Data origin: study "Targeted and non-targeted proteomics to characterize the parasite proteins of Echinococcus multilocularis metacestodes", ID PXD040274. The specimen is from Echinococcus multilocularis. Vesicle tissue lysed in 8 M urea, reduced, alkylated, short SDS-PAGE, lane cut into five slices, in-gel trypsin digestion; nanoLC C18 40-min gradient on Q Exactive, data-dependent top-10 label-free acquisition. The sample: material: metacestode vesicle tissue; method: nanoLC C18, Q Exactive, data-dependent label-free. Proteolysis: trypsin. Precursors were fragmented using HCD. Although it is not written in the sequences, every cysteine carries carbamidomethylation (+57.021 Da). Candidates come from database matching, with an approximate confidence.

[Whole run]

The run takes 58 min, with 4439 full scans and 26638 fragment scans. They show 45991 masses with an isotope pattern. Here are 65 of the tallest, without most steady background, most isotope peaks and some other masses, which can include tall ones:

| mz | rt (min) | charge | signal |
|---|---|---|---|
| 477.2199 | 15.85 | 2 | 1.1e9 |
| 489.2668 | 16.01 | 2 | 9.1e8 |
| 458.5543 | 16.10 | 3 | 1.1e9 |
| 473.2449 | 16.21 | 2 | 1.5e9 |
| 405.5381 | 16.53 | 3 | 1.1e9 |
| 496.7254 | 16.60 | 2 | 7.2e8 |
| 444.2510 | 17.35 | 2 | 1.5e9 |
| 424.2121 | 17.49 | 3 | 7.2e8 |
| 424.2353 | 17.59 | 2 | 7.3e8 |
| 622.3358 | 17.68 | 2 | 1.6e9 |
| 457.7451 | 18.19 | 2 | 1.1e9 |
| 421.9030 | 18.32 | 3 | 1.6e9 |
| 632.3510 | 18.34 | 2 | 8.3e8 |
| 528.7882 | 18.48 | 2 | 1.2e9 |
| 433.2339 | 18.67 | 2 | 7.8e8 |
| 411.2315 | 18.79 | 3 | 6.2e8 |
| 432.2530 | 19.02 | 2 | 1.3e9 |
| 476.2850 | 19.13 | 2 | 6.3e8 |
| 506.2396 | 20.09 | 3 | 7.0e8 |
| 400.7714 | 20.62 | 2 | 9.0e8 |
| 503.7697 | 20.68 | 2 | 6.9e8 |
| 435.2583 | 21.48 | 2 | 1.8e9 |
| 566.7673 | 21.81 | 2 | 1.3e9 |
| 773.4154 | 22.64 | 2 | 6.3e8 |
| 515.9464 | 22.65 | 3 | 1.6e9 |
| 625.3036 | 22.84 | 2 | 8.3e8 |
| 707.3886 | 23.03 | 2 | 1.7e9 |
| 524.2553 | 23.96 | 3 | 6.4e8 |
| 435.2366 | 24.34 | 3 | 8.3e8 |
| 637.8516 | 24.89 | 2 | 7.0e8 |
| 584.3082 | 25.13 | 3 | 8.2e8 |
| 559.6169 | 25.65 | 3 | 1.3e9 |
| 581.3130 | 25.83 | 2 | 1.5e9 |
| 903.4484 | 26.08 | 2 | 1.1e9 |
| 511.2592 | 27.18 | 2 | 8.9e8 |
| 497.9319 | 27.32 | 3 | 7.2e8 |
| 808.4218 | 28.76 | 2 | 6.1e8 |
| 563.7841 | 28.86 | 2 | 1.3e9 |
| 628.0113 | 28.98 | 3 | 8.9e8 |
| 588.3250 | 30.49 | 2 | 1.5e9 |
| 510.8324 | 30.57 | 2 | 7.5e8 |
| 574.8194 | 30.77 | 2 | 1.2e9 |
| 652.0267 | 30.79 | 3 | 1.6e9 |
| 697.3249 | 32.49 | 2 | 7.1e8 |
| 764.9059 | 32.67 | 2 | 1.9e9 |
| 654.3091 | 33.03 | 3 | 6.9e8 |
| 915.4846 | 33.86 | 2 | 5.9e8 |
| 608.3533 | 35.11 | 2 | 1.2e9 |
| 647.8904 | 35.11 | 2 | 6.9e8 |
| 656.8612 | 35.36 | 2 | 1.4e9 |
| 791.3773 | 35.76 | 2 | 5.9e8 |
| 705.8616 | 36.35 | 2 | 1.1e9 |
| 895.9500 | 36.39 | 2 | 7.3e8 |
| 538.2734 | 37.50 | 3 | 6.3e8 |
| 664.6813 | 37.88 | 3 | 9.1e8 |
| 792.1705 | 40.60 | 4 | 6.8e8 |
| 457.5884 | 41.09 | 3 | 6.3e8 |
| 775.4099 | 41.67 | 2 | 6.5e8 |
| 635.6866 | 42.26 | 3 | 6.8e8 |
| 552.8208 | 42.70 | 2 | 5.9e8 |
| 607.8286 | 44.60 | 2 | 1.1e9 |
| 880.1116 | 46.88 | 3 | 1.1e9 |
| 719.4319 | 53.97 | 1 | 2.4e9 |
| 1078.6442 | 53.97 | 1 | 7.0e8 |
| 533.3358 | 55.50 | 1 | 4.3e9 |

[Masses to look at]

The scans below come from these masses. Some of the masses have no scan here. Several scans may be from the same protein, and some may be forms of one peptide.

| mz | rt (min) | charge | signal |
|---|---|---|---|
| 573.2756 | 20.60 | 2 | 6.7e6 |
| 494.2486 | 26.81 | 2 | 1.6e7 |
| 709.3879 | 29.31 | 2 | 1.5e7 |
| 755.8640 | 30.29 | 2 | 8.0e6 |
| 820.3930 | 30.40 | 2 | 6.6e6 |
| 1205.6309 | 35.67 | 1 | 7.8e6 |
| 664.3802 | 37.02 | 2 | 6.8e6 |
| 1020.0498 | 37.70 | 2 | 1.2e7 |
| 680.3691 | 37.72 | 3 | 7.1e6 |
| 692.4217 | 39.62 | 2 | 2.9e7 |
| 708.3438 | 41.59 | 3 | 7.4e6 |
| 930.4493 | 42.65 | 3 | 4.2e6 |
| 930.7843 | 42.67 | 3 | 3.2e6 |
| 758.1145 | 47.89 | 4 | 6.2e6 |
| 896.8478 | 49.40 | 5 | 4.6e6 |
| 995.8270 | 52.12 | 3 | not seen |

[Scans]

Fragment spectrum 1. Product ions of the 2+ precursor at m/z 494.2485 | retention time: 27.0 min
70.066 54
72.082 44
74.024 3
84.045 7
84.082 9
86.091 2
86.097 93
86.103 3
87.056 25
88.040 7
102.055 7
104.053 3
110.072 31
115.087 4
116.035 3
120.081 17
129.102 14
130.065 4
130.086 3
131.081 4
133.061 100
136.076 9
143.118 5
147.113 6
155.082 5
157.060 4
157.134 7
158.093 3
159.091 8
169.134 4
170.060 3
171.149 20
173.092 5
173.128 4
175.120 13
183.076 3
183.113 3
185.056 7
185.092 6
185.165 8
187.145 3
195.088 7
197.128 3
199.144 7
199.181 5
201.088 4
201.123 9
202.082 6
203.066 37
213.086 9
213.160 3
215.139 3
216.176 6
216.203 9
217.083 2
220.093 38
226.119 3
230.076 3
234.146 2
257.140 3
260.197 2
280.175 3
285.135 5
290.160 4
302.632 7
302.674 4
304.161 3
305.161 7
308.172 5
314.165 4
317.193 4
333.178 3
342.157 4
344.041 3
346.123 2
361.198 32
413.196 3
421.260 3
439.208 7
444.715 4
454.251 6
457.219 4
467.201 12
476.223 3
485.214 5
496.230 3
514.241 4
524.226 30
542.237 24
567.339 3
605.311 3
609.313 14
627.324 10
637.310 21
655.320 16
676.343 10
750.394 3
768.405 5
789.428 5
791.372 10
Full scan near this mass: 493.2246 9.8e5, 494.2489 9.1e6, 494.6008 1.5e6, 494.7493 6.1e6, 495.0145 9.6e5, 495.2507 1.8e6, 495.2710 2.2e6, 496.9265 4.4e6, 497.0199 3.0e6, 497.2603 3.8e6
What each peak is:
133.061 y(1)
220.093 y(2)
333.178 y(3)
201.088 b(2)
485.214 b(4)
542.237 b(5)
655.320 b(6)
768.405 b(7)
116.035 y(1)-17
202.082 y(2)-18
203.066 y(2)-17
183.076 b(2)-18
467.201 b(4)-18
524.226 b(5)-18
637.310 b(6)-18
750.394 b(7)-18
102.055 a(1)
173.092 a(2)
457.219 a(4)
514.241 a(5)
627.324 a(6)
173.128 internal LS-28
183.113 internal LS-18
195.088 internal HG
201.123 internal LS
257.140 internal FH-28
285.135 internal FH
308.172 internal HGI
342.157 internal FHG
413.196 internal AFHG
421.260 internal HGIL
84.045 imm E-18
86.097 imm L/I
87.056 imm N
110.072 imm H
120.081 imm F
Match: EAFHGILSN (99%)
Source protein: AP complex subunit beta (EmuJ_000240100, A0A087W1W6)

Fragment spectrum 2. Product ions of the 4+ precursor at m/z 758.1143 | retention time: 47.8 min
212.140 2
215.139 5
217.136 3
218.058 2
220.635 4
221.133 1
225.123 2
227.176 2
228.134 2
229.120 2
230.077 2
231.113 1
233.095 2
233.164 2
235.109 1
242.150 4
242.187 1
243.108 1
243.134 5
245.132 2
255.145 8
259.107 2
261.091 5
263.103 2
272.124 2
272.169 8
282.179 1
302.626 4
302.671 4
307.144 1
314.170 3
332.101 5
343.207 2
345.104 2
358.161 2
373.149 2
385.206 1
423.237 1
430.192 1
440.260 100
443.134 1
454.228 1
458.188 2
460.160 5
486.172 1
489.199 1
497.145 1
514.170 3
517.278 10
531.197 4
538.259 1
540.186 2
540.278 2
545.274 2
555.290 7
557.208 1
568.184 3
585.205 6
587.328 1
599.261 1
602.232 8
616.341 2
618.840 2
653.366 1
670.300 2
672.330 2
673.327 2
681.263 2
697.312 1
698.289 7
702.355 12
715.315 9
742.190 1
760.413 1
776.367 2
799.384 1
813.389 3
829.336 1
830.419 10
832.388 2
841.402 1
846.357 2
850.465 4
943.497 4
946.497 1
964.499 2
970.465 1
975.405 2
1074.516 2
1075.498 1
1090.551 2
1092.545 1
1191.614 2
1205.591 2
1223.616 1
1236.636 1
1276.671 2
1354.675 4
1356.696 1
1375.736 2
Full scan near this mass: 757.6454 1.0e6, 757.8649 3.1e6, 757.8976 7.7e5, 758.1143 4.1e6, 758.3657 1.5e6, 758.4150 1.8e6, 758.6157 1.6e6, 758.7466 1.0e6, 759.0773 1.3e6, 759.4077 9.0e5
What each peak is: no ion series assigned
Match: none found
Seems to contain ions of: CGNQAAIMELDDNLKYTFLQFDPAPR, charge 4, m/z 757.61; its peaks: b(2) 218.058, b(3) 332.101, y(3) 343.207, y(4) 440.260, b(4) 460.160, b(5) 531.197, y(5) 555.290, b(6) 602.232, y(6) 702.355, b(7) 715.315, y(7) 830.419, b(8) 846.357, y(8) 943.497, b(9) 975.405, y(10) 1191.614, y(11) 1354.675

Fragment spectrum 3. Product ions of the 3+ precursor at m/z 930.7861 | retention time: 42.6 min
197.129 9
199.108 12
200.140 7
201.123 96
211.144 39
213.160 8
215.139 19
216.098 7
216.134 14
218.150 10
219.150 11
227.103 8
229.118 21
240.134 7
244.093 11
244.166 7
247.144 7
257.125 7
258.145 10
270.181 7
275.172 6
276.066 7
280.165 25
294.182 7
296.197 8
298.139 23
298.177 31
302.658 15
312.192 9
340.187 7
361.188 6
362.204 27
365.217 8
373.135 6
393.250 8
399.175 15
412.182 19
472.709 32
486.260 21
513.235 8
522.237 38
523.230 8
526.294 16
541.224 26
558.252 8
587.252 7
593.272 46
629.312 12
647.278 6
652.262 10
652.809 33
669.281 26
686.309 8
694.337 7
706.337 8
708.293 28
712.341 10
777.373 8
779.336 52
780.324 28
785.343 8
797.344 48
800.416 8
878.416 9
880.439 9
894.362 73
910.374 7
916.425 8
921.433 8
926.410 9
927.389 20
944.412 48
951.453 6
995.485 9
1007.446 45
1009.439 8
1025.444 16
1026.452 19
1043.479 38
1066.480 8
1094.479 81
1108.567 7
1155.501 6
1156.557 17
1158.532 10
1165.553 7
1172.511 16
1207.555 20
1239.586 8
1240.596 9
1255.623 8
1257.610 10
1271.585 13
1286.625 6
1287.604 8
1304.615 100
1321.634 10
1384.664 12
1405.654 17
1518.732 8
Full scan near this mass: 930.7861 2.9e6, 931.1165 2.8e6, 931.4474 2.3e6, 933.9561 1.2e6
What each peak is:
275.172 y(2)
362.204 y(3)
522.237 y(4)
593.272 y(5)
708.293 y(6)
779.336 y(7)
894.362 y(8)
1007.446 y(9)
1094.479 y(10)
1207.555 y(11)
1304.615 y(12)
652.809 y(12)(2+)
1405.654 y(13)
1518.732 y(14)
229.118 b(2)
1025.444 b(9)
1172.511 b(10)
1271.585 b(11)
1384.664 b(12)
258.145 y(2)-17
1286.625 y(12)-18
1287.604 y(12)-17
694.337 y(13)-18(2+)
800.416 y(15)-18(2+)
1155.501 b(10)-17
201.123 a(2)
298.177 a(3)
197.129 internal LT-18
199.108 internal TP
211.144 internal IP
213.160 internal VL
215.139 internal LT
216.098 internal SQ
219.150 internal FV-28
244.093 internal EN
247.144 internal FV
257.125 internal QQ
294.182 internal LTP-18
298.139 internal PAE
312.192 internal LTP
373.135 internal ENE
412.182 internal PAEN
541.224 internal PAENE
669.281 internal PAENEQ
1026.452 b(9) iso1
Match: DIPAENEQQFVLTPLSLDADACSQK with an M+1 precursor (99%)
Source protein: AP complex subunit beta (EmuJ_000240100, A0A087W1W6)

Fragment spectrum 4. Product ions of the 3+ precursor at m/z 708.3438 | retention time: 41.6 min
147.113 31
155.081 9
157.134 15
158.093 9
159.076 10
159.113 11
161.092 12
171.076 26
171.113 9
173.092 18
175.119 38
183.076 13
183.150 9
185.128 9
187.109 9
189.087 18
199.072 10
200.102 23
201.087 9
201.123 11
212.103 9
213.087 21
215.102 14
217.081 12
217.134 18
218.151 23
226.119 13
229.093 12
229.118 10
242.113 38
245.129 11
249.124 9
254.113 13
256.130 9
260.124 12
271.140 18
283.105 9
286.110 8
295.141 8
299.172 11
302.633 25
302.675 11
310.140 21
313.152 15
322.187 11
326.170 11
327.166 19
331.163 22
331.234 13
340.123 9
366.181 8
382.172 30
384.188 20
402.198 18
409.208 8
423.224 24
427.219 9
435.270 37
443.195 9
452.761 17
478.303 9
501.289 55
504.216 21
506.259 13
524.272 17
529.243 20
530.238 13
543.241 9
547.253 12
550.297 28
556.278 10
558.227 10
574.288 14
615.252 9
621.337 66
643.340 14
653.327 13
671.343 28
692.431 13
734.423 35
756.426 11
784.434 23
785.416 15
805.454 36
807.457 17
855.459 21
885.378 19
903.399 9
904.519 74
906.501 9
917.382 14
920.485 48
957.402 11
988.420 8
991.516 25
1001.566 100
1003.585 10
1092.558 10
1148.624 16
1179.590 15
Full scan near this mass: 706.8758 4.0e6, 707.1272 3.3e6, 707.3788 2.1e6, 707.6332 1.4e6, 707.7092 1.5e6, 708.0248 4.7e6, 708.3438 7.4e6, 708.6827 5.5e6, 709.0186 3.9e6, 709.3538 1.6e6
What each peak is:
175.119 y(1)
322.187 y(2)
435.270 y(3)
550.297 y(4)
621.337 y(5)
734.423 y(6)
805.454 y(7)
920.485 y(8)
991.516 y(9)
1092.558 y(10)
1179.590 y(11)
189.087 b(2)
260.124 b(3)
331.163 b(4)
402.198 b(5)
158.093 y(1)-17
171.076 b(2)-18
242.113 b(3)-18
313.152 b(4)-18
384.188 b(5)-18
161.092 a(2)
256.130 internal PTG
327.166 internal APTG
543.241 internal PTGASE
Match: TSAAAPTGASESTADALADIFR (99%)
Source protein: AP complex subunit beta (EmuJ_000240100, A0A087W1W6)

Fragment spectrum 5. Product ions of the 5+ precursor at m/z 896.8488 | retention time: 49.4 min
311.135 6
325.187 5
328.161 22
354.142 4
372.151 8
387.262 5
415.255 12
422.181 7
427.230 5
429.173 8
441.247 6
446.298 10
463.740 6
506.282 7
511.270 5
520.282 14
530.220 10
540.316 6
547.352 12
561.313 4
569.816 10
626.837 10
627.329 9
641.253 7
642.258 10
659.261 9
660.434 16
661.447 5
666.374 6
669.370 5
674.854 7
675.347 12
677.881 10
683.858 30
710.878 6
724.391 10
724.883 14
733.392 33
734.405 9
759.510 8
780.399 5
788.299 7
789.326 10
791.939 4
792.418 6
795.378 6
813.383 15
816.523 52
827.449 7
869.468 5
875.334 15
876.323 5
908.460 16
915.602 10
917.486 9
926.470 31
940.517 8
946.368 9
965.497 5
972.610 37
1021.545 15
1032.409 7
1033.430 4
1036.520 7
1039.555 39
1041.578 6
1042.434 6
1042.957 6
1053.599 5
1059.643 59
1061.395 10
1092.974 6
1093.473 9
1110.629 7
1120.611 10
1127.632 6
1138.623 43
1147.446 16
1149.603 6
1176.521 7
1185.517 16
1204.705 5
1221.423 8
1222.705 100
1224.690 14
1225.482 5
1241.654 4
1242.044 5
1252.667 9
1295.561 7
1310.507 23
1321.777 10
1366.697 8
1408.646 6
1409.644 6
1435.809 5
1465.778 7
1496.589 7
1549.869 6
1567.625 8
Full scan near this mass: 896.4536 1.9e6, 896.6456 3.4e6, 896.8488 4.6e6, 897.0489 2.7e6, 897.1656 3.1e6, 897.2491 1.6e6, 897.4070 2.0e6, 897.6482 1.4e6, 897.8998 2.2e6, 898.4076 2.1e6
What each peak is: no ion series assigned
Match: unknown
Seems to contain ions of: EQNGRLDILVNNVYSGVGVLTSIVK, charge 3, m/z 896.50; its peaks: b(3) 372.151, b(4) 429.173, y(4) 446.298, b(7) 813.383, y(8) 816.523, b(8) 926.470, y(10) 972.610, b(9) 1039.555, y(11) 1059.643, b(10) 1138.623, y(12) 1222.705, b(11) 1252.667, y(13) 1321.777, y(14) 1435.809, b(13) 1465.778

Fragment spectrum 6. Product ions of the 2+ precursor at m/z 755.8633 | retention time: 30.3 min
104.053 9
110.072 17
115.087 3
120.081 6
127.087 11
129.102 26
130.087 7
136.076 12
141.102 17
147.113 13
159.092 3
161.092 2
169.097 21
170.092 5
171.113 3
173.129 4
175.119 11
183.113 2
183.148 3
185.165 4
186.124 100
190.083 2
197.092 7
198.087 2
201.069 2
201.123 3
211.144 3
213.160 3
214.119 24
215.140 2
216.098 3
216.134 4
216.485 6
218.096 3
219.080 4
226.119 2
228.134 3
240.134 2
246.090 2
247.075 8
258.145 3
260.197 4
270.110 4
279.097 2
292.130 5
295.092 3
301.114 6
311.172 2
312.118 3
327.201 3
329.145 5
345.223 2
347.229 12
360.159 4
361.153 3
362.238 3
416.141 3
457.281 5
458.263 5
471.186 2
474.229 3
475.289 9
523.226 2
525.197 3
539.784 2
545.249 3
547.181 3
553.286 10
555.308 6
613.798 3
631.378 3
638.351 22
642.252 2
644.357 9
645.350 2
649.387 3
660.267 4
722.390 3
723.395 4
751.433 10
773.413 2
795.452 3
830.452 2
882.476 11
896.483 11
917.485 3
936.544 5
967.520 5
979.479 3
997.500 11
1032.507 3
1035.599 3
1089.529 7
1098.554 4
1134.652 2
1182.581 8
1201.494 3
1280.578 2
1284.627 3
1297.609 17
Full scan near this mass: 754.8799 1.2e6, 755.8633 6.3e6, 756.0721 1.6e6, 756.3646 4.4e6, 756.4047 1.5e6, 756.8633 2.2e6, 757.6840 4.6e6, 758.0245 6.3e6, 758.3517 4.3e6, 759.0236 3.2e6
What each peak is:
147.113 y(1)
260.197 y(2)
347.229 y(3)
475.289 y(4)
638.351 y(5)
751.433 y(6)
882.476 y(7)
997.500 y(8)
1182.581 y(10)
1297.609 y(11)
214.119 b(2)
329.145 b(3)
129.102 y(1)-18
130.087 y(1)-17
457.281 y(4)-18
458.263 y(4)-17
1280.578 y(11)-17
197.092 b(2)-17
312.118 b(3)-17
186.124 a(2)
173.129 internal SI-28
183.113 internal SI-18
198.087 internal QS-18
201.123 internal SI
216.098 internal QS
219.080 internal DM-28
247.075 internal DM
292.130 internal YQ
301.114 internal DGQ
360.159 internal DML
416.141 internal DGQD
523.226 internal DMLY
104.053 imm M
136.076 imm Y
Match: NVDGQDMLYQSIK (99%)
Source protein: AP complex subunit beta (EmuJ_000240100, A0A087W1W6)

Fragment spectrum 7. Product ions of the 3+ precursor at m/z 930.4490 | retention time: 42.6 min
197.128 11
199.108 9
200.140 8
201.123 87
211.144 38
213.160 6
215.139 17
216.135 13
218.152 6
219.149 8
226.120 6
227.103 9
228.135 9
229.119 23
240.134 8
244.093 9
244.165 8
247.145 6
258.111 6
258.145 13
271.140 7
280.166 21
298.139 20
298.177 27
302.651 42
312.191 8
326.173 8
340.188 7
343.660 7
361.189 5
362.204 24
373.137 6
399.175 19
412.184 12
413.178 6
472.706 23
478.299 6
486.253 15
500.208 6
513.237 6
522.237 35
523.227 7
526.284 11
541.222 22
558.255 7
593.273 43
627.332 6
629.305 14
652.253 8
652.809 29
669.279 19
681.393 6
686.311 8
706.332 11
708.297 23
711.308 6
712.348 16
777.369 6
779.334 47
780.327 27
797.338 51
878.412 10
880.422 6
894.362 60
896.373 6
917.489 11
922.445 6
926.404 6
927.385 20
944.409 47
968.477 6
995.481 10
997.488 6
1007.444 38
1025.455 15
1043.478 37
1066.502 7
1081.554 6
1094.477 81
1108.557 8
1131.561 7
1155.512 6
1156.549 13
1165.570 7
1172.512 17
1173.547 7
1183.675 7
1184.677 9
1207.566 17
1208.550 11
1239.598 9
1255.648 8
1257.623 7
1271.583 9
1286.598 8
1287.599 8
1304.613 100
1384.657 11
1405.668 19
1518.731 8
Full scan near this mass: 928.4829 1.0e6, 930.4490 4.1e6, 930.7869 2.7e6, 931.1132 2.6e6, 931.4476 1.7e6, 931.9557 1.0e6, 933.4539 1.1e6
What each peak is:
362.204 y(3)
522.237 y(4)
593.273 y(5)
708.297 y(6)
779.334 y(7)
894.362 y(8)
1007.444 y(9)
1094.477 y(10)
1207.566 y(11)
1304.613 y(12)
652.809 y(12)(2+)
1405.668 y(13)
1518.731 y(14)
229.119 b(2)
326.173 b(3)
1025.455 b(9)
1172.512 b(10)
1271.583 b(11)
1384.657 b(12)
258.145 y(2)-17
1286.598 y(12)-18
1287.599 y(12)-17
1066.502 y(19)-18(2+)
1155.512 b(10)-17
201.123 a(2)
298.177 a(3)
197.128 internal LT-18
199.108 internal TP
211.144 internal IP
213.160 internal VL
215.139 internal LT
219.149 internal FV-28
244.093 internal EN
247.145 internal FV
298.139 internal PAE
312.191 internal LTP
373.137 internal ENE
412.184 internal PAEN
500.208 internal NEQQ
526.284 internal PLSLD
541.222 internal PAENE
669.279 internal PAENEQ
Match: DIPAENEQQFVLTPLSLDADACSQK (99%)
Source protein: AP complex subunit beta (EmuJ_000240100, A0A087W1W6)

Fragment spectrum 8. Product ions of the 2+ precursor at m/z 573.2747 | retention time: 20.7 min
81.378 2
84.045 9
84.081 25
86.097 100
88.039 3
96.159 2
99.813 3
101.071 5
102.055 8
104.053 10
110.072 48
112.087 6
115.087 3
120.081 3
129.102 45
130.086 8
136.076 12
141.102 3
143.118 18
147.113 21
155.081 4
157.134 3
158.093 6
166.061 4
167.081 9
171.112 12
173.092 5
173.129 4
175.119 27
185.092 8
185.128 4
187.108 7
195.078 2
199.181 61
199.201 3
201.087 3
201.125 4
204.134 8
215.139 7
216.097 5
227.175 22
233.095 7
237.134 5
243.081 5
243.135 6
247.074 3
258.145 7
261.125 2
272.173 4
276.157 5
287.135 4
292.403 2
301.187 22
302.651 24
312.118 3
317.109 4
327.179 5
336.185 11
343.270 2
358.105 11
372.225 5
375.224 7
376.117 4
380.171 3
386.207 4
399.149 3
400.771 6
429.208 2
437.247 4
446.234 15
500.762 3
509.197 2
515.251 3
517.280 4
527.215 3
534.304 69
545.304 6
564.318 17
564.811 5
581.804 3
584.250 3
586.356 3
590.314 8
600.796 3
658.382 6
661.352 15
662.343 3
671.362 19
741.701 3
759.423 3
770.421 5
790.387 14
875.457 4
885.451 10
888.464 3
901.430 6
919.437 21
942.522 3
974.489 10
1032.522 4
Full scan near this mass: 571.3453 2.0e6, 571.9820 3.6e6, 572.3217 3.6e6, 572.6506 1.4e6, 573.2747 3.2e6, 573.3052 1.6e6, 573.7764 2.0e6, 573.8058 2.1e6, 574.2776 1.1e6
What each peak is:
175.119 y(1)
437.247 y(3)
534.304 y(4)
671.362 y(5)
336.185 y(5)(2+)
885.451 y(7)
376.117 b(3)
158.093 y(1)-17
517.280 y(4)-17
243.081 b(2)-18
358.105 b(3)-18
102.055 a(1)
233.095 a(2)
84.045 imm E-18
88.039 imm D
104.053 imm M
110.072 imm H
112.087 imm R-17
136.076 imm Y
Match: EMDVHPYVR (99%)
Source protein: AP complex subunit beta (EmuJ_000240100, A0A087W1W6)

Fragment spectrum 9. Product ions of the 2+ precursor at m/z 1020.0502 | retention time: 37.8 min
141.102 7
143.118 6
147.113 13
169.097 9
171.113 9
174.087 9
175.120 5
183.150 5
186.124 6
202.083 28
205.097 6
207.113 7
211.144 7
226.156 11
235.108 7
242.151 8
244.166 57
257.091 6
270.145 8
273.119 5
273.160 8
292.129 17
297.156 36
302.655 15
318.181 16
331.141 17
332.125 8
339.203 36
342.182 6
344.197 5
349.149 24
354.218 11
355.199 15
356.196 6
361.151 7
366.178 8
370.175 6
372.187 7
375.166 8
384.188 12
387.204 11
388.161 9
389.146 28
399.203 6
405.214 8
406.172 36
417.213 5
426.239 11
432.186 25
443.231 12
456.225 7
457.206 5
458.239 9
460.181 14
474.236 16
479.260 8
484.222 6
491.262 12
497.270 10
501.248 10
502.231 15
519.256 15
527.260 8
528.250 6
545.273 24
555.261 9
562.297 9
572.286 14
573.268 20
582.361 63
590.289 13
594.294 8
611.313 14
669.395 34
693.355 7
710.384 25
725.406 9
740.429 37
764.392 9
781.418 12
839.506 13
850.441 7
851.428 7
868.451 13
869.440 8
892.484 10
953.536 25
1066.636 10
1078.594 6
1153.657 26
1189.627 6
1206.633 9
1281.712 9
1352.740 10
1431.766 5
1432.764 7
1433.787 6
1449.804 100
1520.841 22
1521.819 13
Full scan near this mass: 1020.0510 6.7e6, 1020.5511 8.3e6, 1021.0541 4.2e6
What each peak is:
147.113 y(1)
244.166 y(2)
582.361 y(5)
669.395 y(6)
740.429 y(7)
839.506 y(8)
953.536 y(9)
1153.657 y(11)
1281.712 y(12)
1352.740 y(13)
1449.804 y(14)
725.406 y(14)(2+)
1520.841 y(15)
202.083 b(2)
349.149 b(3)
406.172 b(4)
519.256 b(5)
590.289 b(6)
226.156 y(2)-18
355.199 y(3)-17
331.141 b(3)-18
332.125 b(3)-17
388.161 b(4)-18
389.146 b(4)-17
501.248 b(5)-18
502.231 b(5)-17
572.286 b(6)-18
573.268 b(6)-17
174.087 a(2)
491.262 a(5)
562.297 a(6)
141.102 internal AP-28
143.118 internal GL-28
169.097 internal AP
171.113 internal GL
183.150 internal PL-28
205.097 internal FG
207.113 internal SF-28
211.144 internal PL
235.108 internal SF
242.151 internal LQ
292.129 internal SFG
297.156 internal PAQ
318.181 internal FGL
339.203 internal PLQ
372.187 internal NVAS
384.188 internal PAQS
405.214 internal SFGL
497.270 internal PAQSL
611.313 internal PAQSLN
Match: NSFGLAPAQSLNVASPLQPK (99%)
Source protein: AP complex subunit beta (EmuJ_000240100, A0A087W1W6)

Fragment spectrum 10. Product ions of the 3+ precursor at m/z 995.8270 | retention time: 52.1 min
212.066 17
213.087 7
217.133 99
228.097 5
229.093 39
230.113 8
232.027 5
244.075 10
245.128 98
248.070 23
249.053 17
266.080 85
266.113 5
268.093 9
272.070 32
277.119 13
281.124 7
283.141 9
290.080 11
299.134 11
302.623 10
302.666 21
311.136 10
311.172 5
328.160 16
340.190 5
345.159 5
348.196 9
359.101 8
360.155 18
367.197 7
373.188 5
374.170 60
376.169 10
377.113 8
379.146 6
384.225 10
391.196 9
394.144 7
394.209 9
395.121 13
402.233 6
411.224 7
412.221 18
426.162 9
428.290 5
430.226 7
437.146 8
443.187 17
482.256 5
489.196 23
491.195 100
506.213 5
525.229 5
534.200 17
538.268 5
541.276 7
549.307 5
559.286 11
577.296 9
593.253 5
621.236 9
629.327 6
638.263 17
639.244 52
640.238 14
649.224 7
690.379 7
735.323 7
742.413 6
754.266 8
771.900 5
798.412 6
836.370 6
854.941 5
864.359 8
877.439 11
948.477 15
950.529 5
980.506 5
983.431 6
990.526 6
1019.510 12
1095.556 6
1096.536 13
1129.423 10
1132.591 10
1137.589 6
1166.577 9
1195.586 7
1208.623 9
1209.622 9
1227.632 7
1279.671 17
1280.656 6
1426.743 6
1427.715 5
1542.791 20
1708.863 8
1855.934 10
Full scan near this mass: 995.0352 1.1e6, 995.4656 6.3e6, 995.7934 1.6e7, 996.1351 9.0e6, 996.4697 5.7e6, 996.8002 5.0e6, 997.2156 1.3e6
What each peak is:
593.253 y(5)
735.323 y(7)
836.370 y(8)
983.431 y(9)
1096.536 y(10)
1195.586 y(11)
1542.791 y(14)
771.900 y(14)(2+)
229.093 b(2)
328.160 b(3)
443.187 b(4)
1427.715 y(13)-18
212.066 b(2)-17
311.136 b(3)-17
426.162 b(4)-17
525.229 b(5)-17
1280.656 b(23)-18(2+)
Match: NNVDVFYFACLVPIHVLFTAAGEMEK with an M+1 precursor (90%)
Source protein: AP complex subunit beta (EmuJ_000240100, A0A087W1W6)

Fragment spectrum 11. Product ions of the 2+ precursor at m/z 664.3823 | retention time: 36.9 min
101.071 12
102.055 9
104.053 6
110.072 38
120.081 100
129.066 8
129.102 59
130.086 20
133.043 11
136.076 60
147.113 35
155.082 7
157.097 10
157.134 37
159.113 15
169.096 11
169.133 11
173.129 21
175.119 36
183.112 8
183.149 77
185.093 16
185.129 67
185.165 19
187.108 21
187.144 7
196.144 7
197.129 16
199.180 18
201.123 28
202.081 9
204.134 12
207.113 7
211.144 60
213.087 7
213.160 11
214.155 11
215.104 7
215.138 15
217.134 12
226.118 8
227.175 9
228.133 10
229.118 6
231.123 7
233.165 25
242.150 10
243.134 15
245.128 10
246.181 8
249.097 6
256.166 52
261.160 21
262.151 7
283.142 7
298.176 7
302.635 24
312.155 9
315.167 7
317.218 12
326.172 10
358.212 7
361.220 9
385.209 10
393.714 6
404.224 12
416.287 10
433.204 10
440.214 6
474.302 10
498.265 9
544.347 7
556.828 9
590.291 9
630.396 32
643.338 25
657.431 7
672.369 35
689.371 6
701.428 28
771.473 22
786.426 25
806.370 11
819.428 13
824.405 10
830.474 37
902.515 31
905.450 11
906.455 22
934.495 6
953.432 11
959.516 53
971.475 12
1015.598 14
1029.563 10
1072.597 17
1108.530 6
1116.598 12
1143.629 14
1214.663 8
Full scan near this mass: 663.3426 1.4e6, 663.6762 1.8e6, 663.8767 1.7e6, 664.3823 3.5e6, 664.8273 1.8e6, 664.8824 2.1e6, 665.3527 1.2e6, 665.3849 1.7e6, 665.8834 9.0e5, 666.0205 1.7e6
What each peak is:
147.113 y(1)
246.181 y(2)
317.218 y(3)
416.287 y(4)
544.347 y(5)
657.431 y(6)
771.473 y(7)
902.515 y(8)
1015.598 y(9)
556.828 y(10)(2+)
215.104 b(2)
312.155 b(3)
129.102 y(1)-18
130.086 y(1)-17
187.108 a(2)
101.071 imm Q
104.053 imm M
Match: VDPLMNLQVAVK with an M+1 precursor (90%)
Source protein: AP complex subunit beta (EmuJ_000240100, A0A087W1W6)

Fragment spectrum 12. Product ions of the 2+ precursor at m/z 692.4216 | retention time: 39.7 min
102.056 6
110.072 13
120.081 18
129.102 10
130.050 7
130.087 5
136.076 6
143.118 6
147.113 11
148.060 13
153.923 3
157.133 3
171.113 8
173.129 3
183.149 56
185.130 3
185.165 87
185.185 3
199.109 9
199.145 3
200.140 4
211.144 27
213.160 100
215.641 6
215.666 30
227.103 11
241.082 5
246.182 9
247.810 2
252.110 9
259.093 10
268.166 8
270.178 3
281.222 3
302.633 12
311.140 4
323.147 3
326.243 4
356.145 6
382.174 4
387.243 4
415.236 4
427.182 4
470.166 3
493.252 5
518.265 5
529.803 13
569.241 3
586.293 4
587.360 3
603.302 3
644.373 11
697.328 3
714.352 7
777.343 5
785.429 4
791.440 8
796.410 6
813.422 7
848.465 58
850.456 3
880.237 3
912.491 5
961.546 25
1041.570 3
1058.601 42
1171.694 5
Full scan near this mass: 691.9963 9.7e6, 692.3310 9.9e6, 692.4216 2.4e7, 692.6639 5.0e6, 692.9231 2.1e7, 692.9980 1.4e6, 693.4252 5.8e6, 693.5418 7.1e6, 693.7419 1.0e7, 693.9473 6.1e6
What each peak is:
147.113 y(1)
246.182 y(2)
644.373 y(6)
791.440 y(7)
848.465 y(8)
961.546 y(9)
1058.601 y(10)
529.803 y(10)(2+)
1171.694 y(11)
213.160 b(2)
326.243 b(3)
129.102 y(1)-18
130.087 y(1)-17
1041.570 y(10)-17
185.165 a(2)
143.118 internal LG-28
171.113 internal LG
183.149 internal LP-28
199.145 internal VV
211.144 internal LP
268.166 internal PLG
415.236 internal PLGF
120.081 imm F
Match: VILPLGFGNQVVK (99%)
Source protein: AP complex subunit beta (EmuJ_000240100, A0A087W1W6)

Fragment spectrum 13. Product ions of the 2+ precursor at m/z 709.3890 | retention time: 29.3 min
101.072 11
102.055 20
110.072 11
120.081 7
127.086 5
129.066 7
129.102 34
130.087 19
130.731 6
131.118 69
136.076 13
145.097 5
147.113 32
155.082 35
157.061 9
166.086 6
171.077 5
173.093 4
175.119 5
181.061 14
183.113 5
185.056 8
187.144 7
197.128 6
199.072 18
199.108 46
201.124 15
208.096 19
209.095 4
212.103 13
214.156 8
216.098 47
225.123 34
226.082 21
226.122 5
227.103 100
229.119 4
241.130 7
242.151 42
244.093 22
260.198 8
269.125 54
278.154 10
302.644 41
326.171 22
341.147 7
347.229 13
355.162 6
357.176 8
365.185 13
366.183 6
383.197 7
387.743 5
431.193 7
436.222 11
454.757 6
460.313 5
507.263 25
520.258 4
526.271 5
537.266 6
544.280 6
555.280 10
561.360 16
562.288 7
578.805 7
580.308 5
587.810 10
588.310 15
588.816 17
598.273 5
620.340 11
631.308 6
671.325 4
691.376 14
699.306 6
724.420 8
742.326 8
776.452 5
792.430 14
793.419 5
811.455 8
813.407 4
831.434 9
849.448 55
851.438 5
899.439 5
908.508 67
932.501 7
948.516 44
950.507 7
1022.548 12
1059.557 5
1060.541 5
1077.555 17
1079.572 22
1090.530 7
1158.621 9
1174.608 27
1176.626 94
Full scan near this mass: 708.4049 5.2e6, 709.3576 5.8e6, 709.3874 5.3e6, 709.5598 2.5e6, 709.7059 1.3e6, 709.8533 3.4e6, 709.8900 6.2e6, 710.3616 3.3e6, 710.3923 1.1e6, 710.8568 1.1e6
What each peak is:
147.113 y(1)
260.198 y(2)
347.229 y(3)
460.313 y(4)
561.360 y(5)
724.420 y(6)
811.455 y(7)
908.508 y(8)
454.757 y(8)(2+)
1022.548 y(9)
1079.572 y(10)
1176.626 y(11)
588.816 y(11)(2+)
242.151 b(2)
129.102 y(1)-18
130.087 y(1)-17
1158.621 y(11)-18
580.308 y(11)-17(2+)
225.123 b(2)-17
214.156 a(2)
269.125 internal PGN
562.288 internal PSYTL
101.072 imm Q
136.076 imm Y
Match: IQPGNPSYTLSLK (99%)
Source protein: AP complex subunit beta (EmuJ_000240100, A0A087W1W6)
Probable co-eluting peptide: NEPEVGTAIAASMK, charge 2, m/z 709.35; its peaks: b(2) 244.093, y(2) 278.154, b(3) 341.147, y(3) 365.185, y(4) 436.222, y(6) 620.340, y(7) 691.376, y(8) 792.430, y(9) 849.448, y(10) 948.516, y(11) 1077.555, y(12) 1174.608

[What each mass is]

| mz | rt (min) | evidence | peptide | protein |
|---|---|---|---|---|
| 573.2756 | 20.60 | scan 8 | EMDVHPYVR | AP complex subunit beta (A0A087W1W6) |
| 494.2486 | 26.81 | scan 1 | EAFHGILSN | AP complex subunit beta (A0A087W1W6) |
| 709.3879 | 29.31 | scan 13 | IQPGNPSYTLSLK | AP complex subunit beta (A0A087W1W6) |
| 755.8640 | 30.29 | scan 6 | NVDGQDMLYQSIK | AP complex subunit beta (A0A087W1W6) |
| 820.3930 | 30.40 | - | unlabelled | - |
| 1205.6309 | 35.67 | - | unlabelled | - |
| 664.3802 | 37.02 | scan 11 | VDPLMNLQVAVK with an M+1 precursor | AP complex subunit beta (A0A087W1W6) |
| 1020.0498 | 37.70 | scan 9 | NSFGLAPAQSLNVASPLQPK | AP complex subunit beta (A0A087W1W6) |
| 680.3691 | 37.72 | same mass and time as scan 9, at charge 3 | NSFGLAPAQSLNVASPLQPK | AP complex subunit beta (A0A087W1W6) |
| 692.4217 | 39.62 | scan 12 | VILPLGFGNQVVK | AP complex subunit beta (A0A087W1W6) |
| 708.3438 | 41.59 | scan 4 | TSAAAPTGASESTADALADIFR | AP complex subunit beta (A0A087W1W6) |
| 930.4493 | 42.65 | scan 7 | DIPAENEQQFVLTPLSLDADACSQK | AP complex subunit beta (A0A087W1W6) |
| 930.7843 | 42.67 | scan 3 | DIPAENEQQFVLTPLSLDADACSQK with an M+1 precursor | AP complex subunit beta (A0A087W1W6) |
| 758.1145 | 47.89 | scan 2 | unlabelled | - |
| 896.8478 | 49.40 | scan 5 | unlabelled | - |
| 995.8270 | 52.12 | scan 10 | NNVDVFYFACLVPIHVLFTAAGEMEK with an M+1 precursor | AP complex subunit beta (A0A087W1W6) |

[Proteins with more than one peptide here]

- Scans 1, 3, 4, 6, 7, 8, 9, 10, 11, 12 and 13: 10 peptides of AP complex subunit beta (EmuJ_000240100, A0A087W1W6). These scans cover residues 690-711, 799-818, 823-873, 882-906, 919-931, 944-956 and 959-976 of its 976 residues.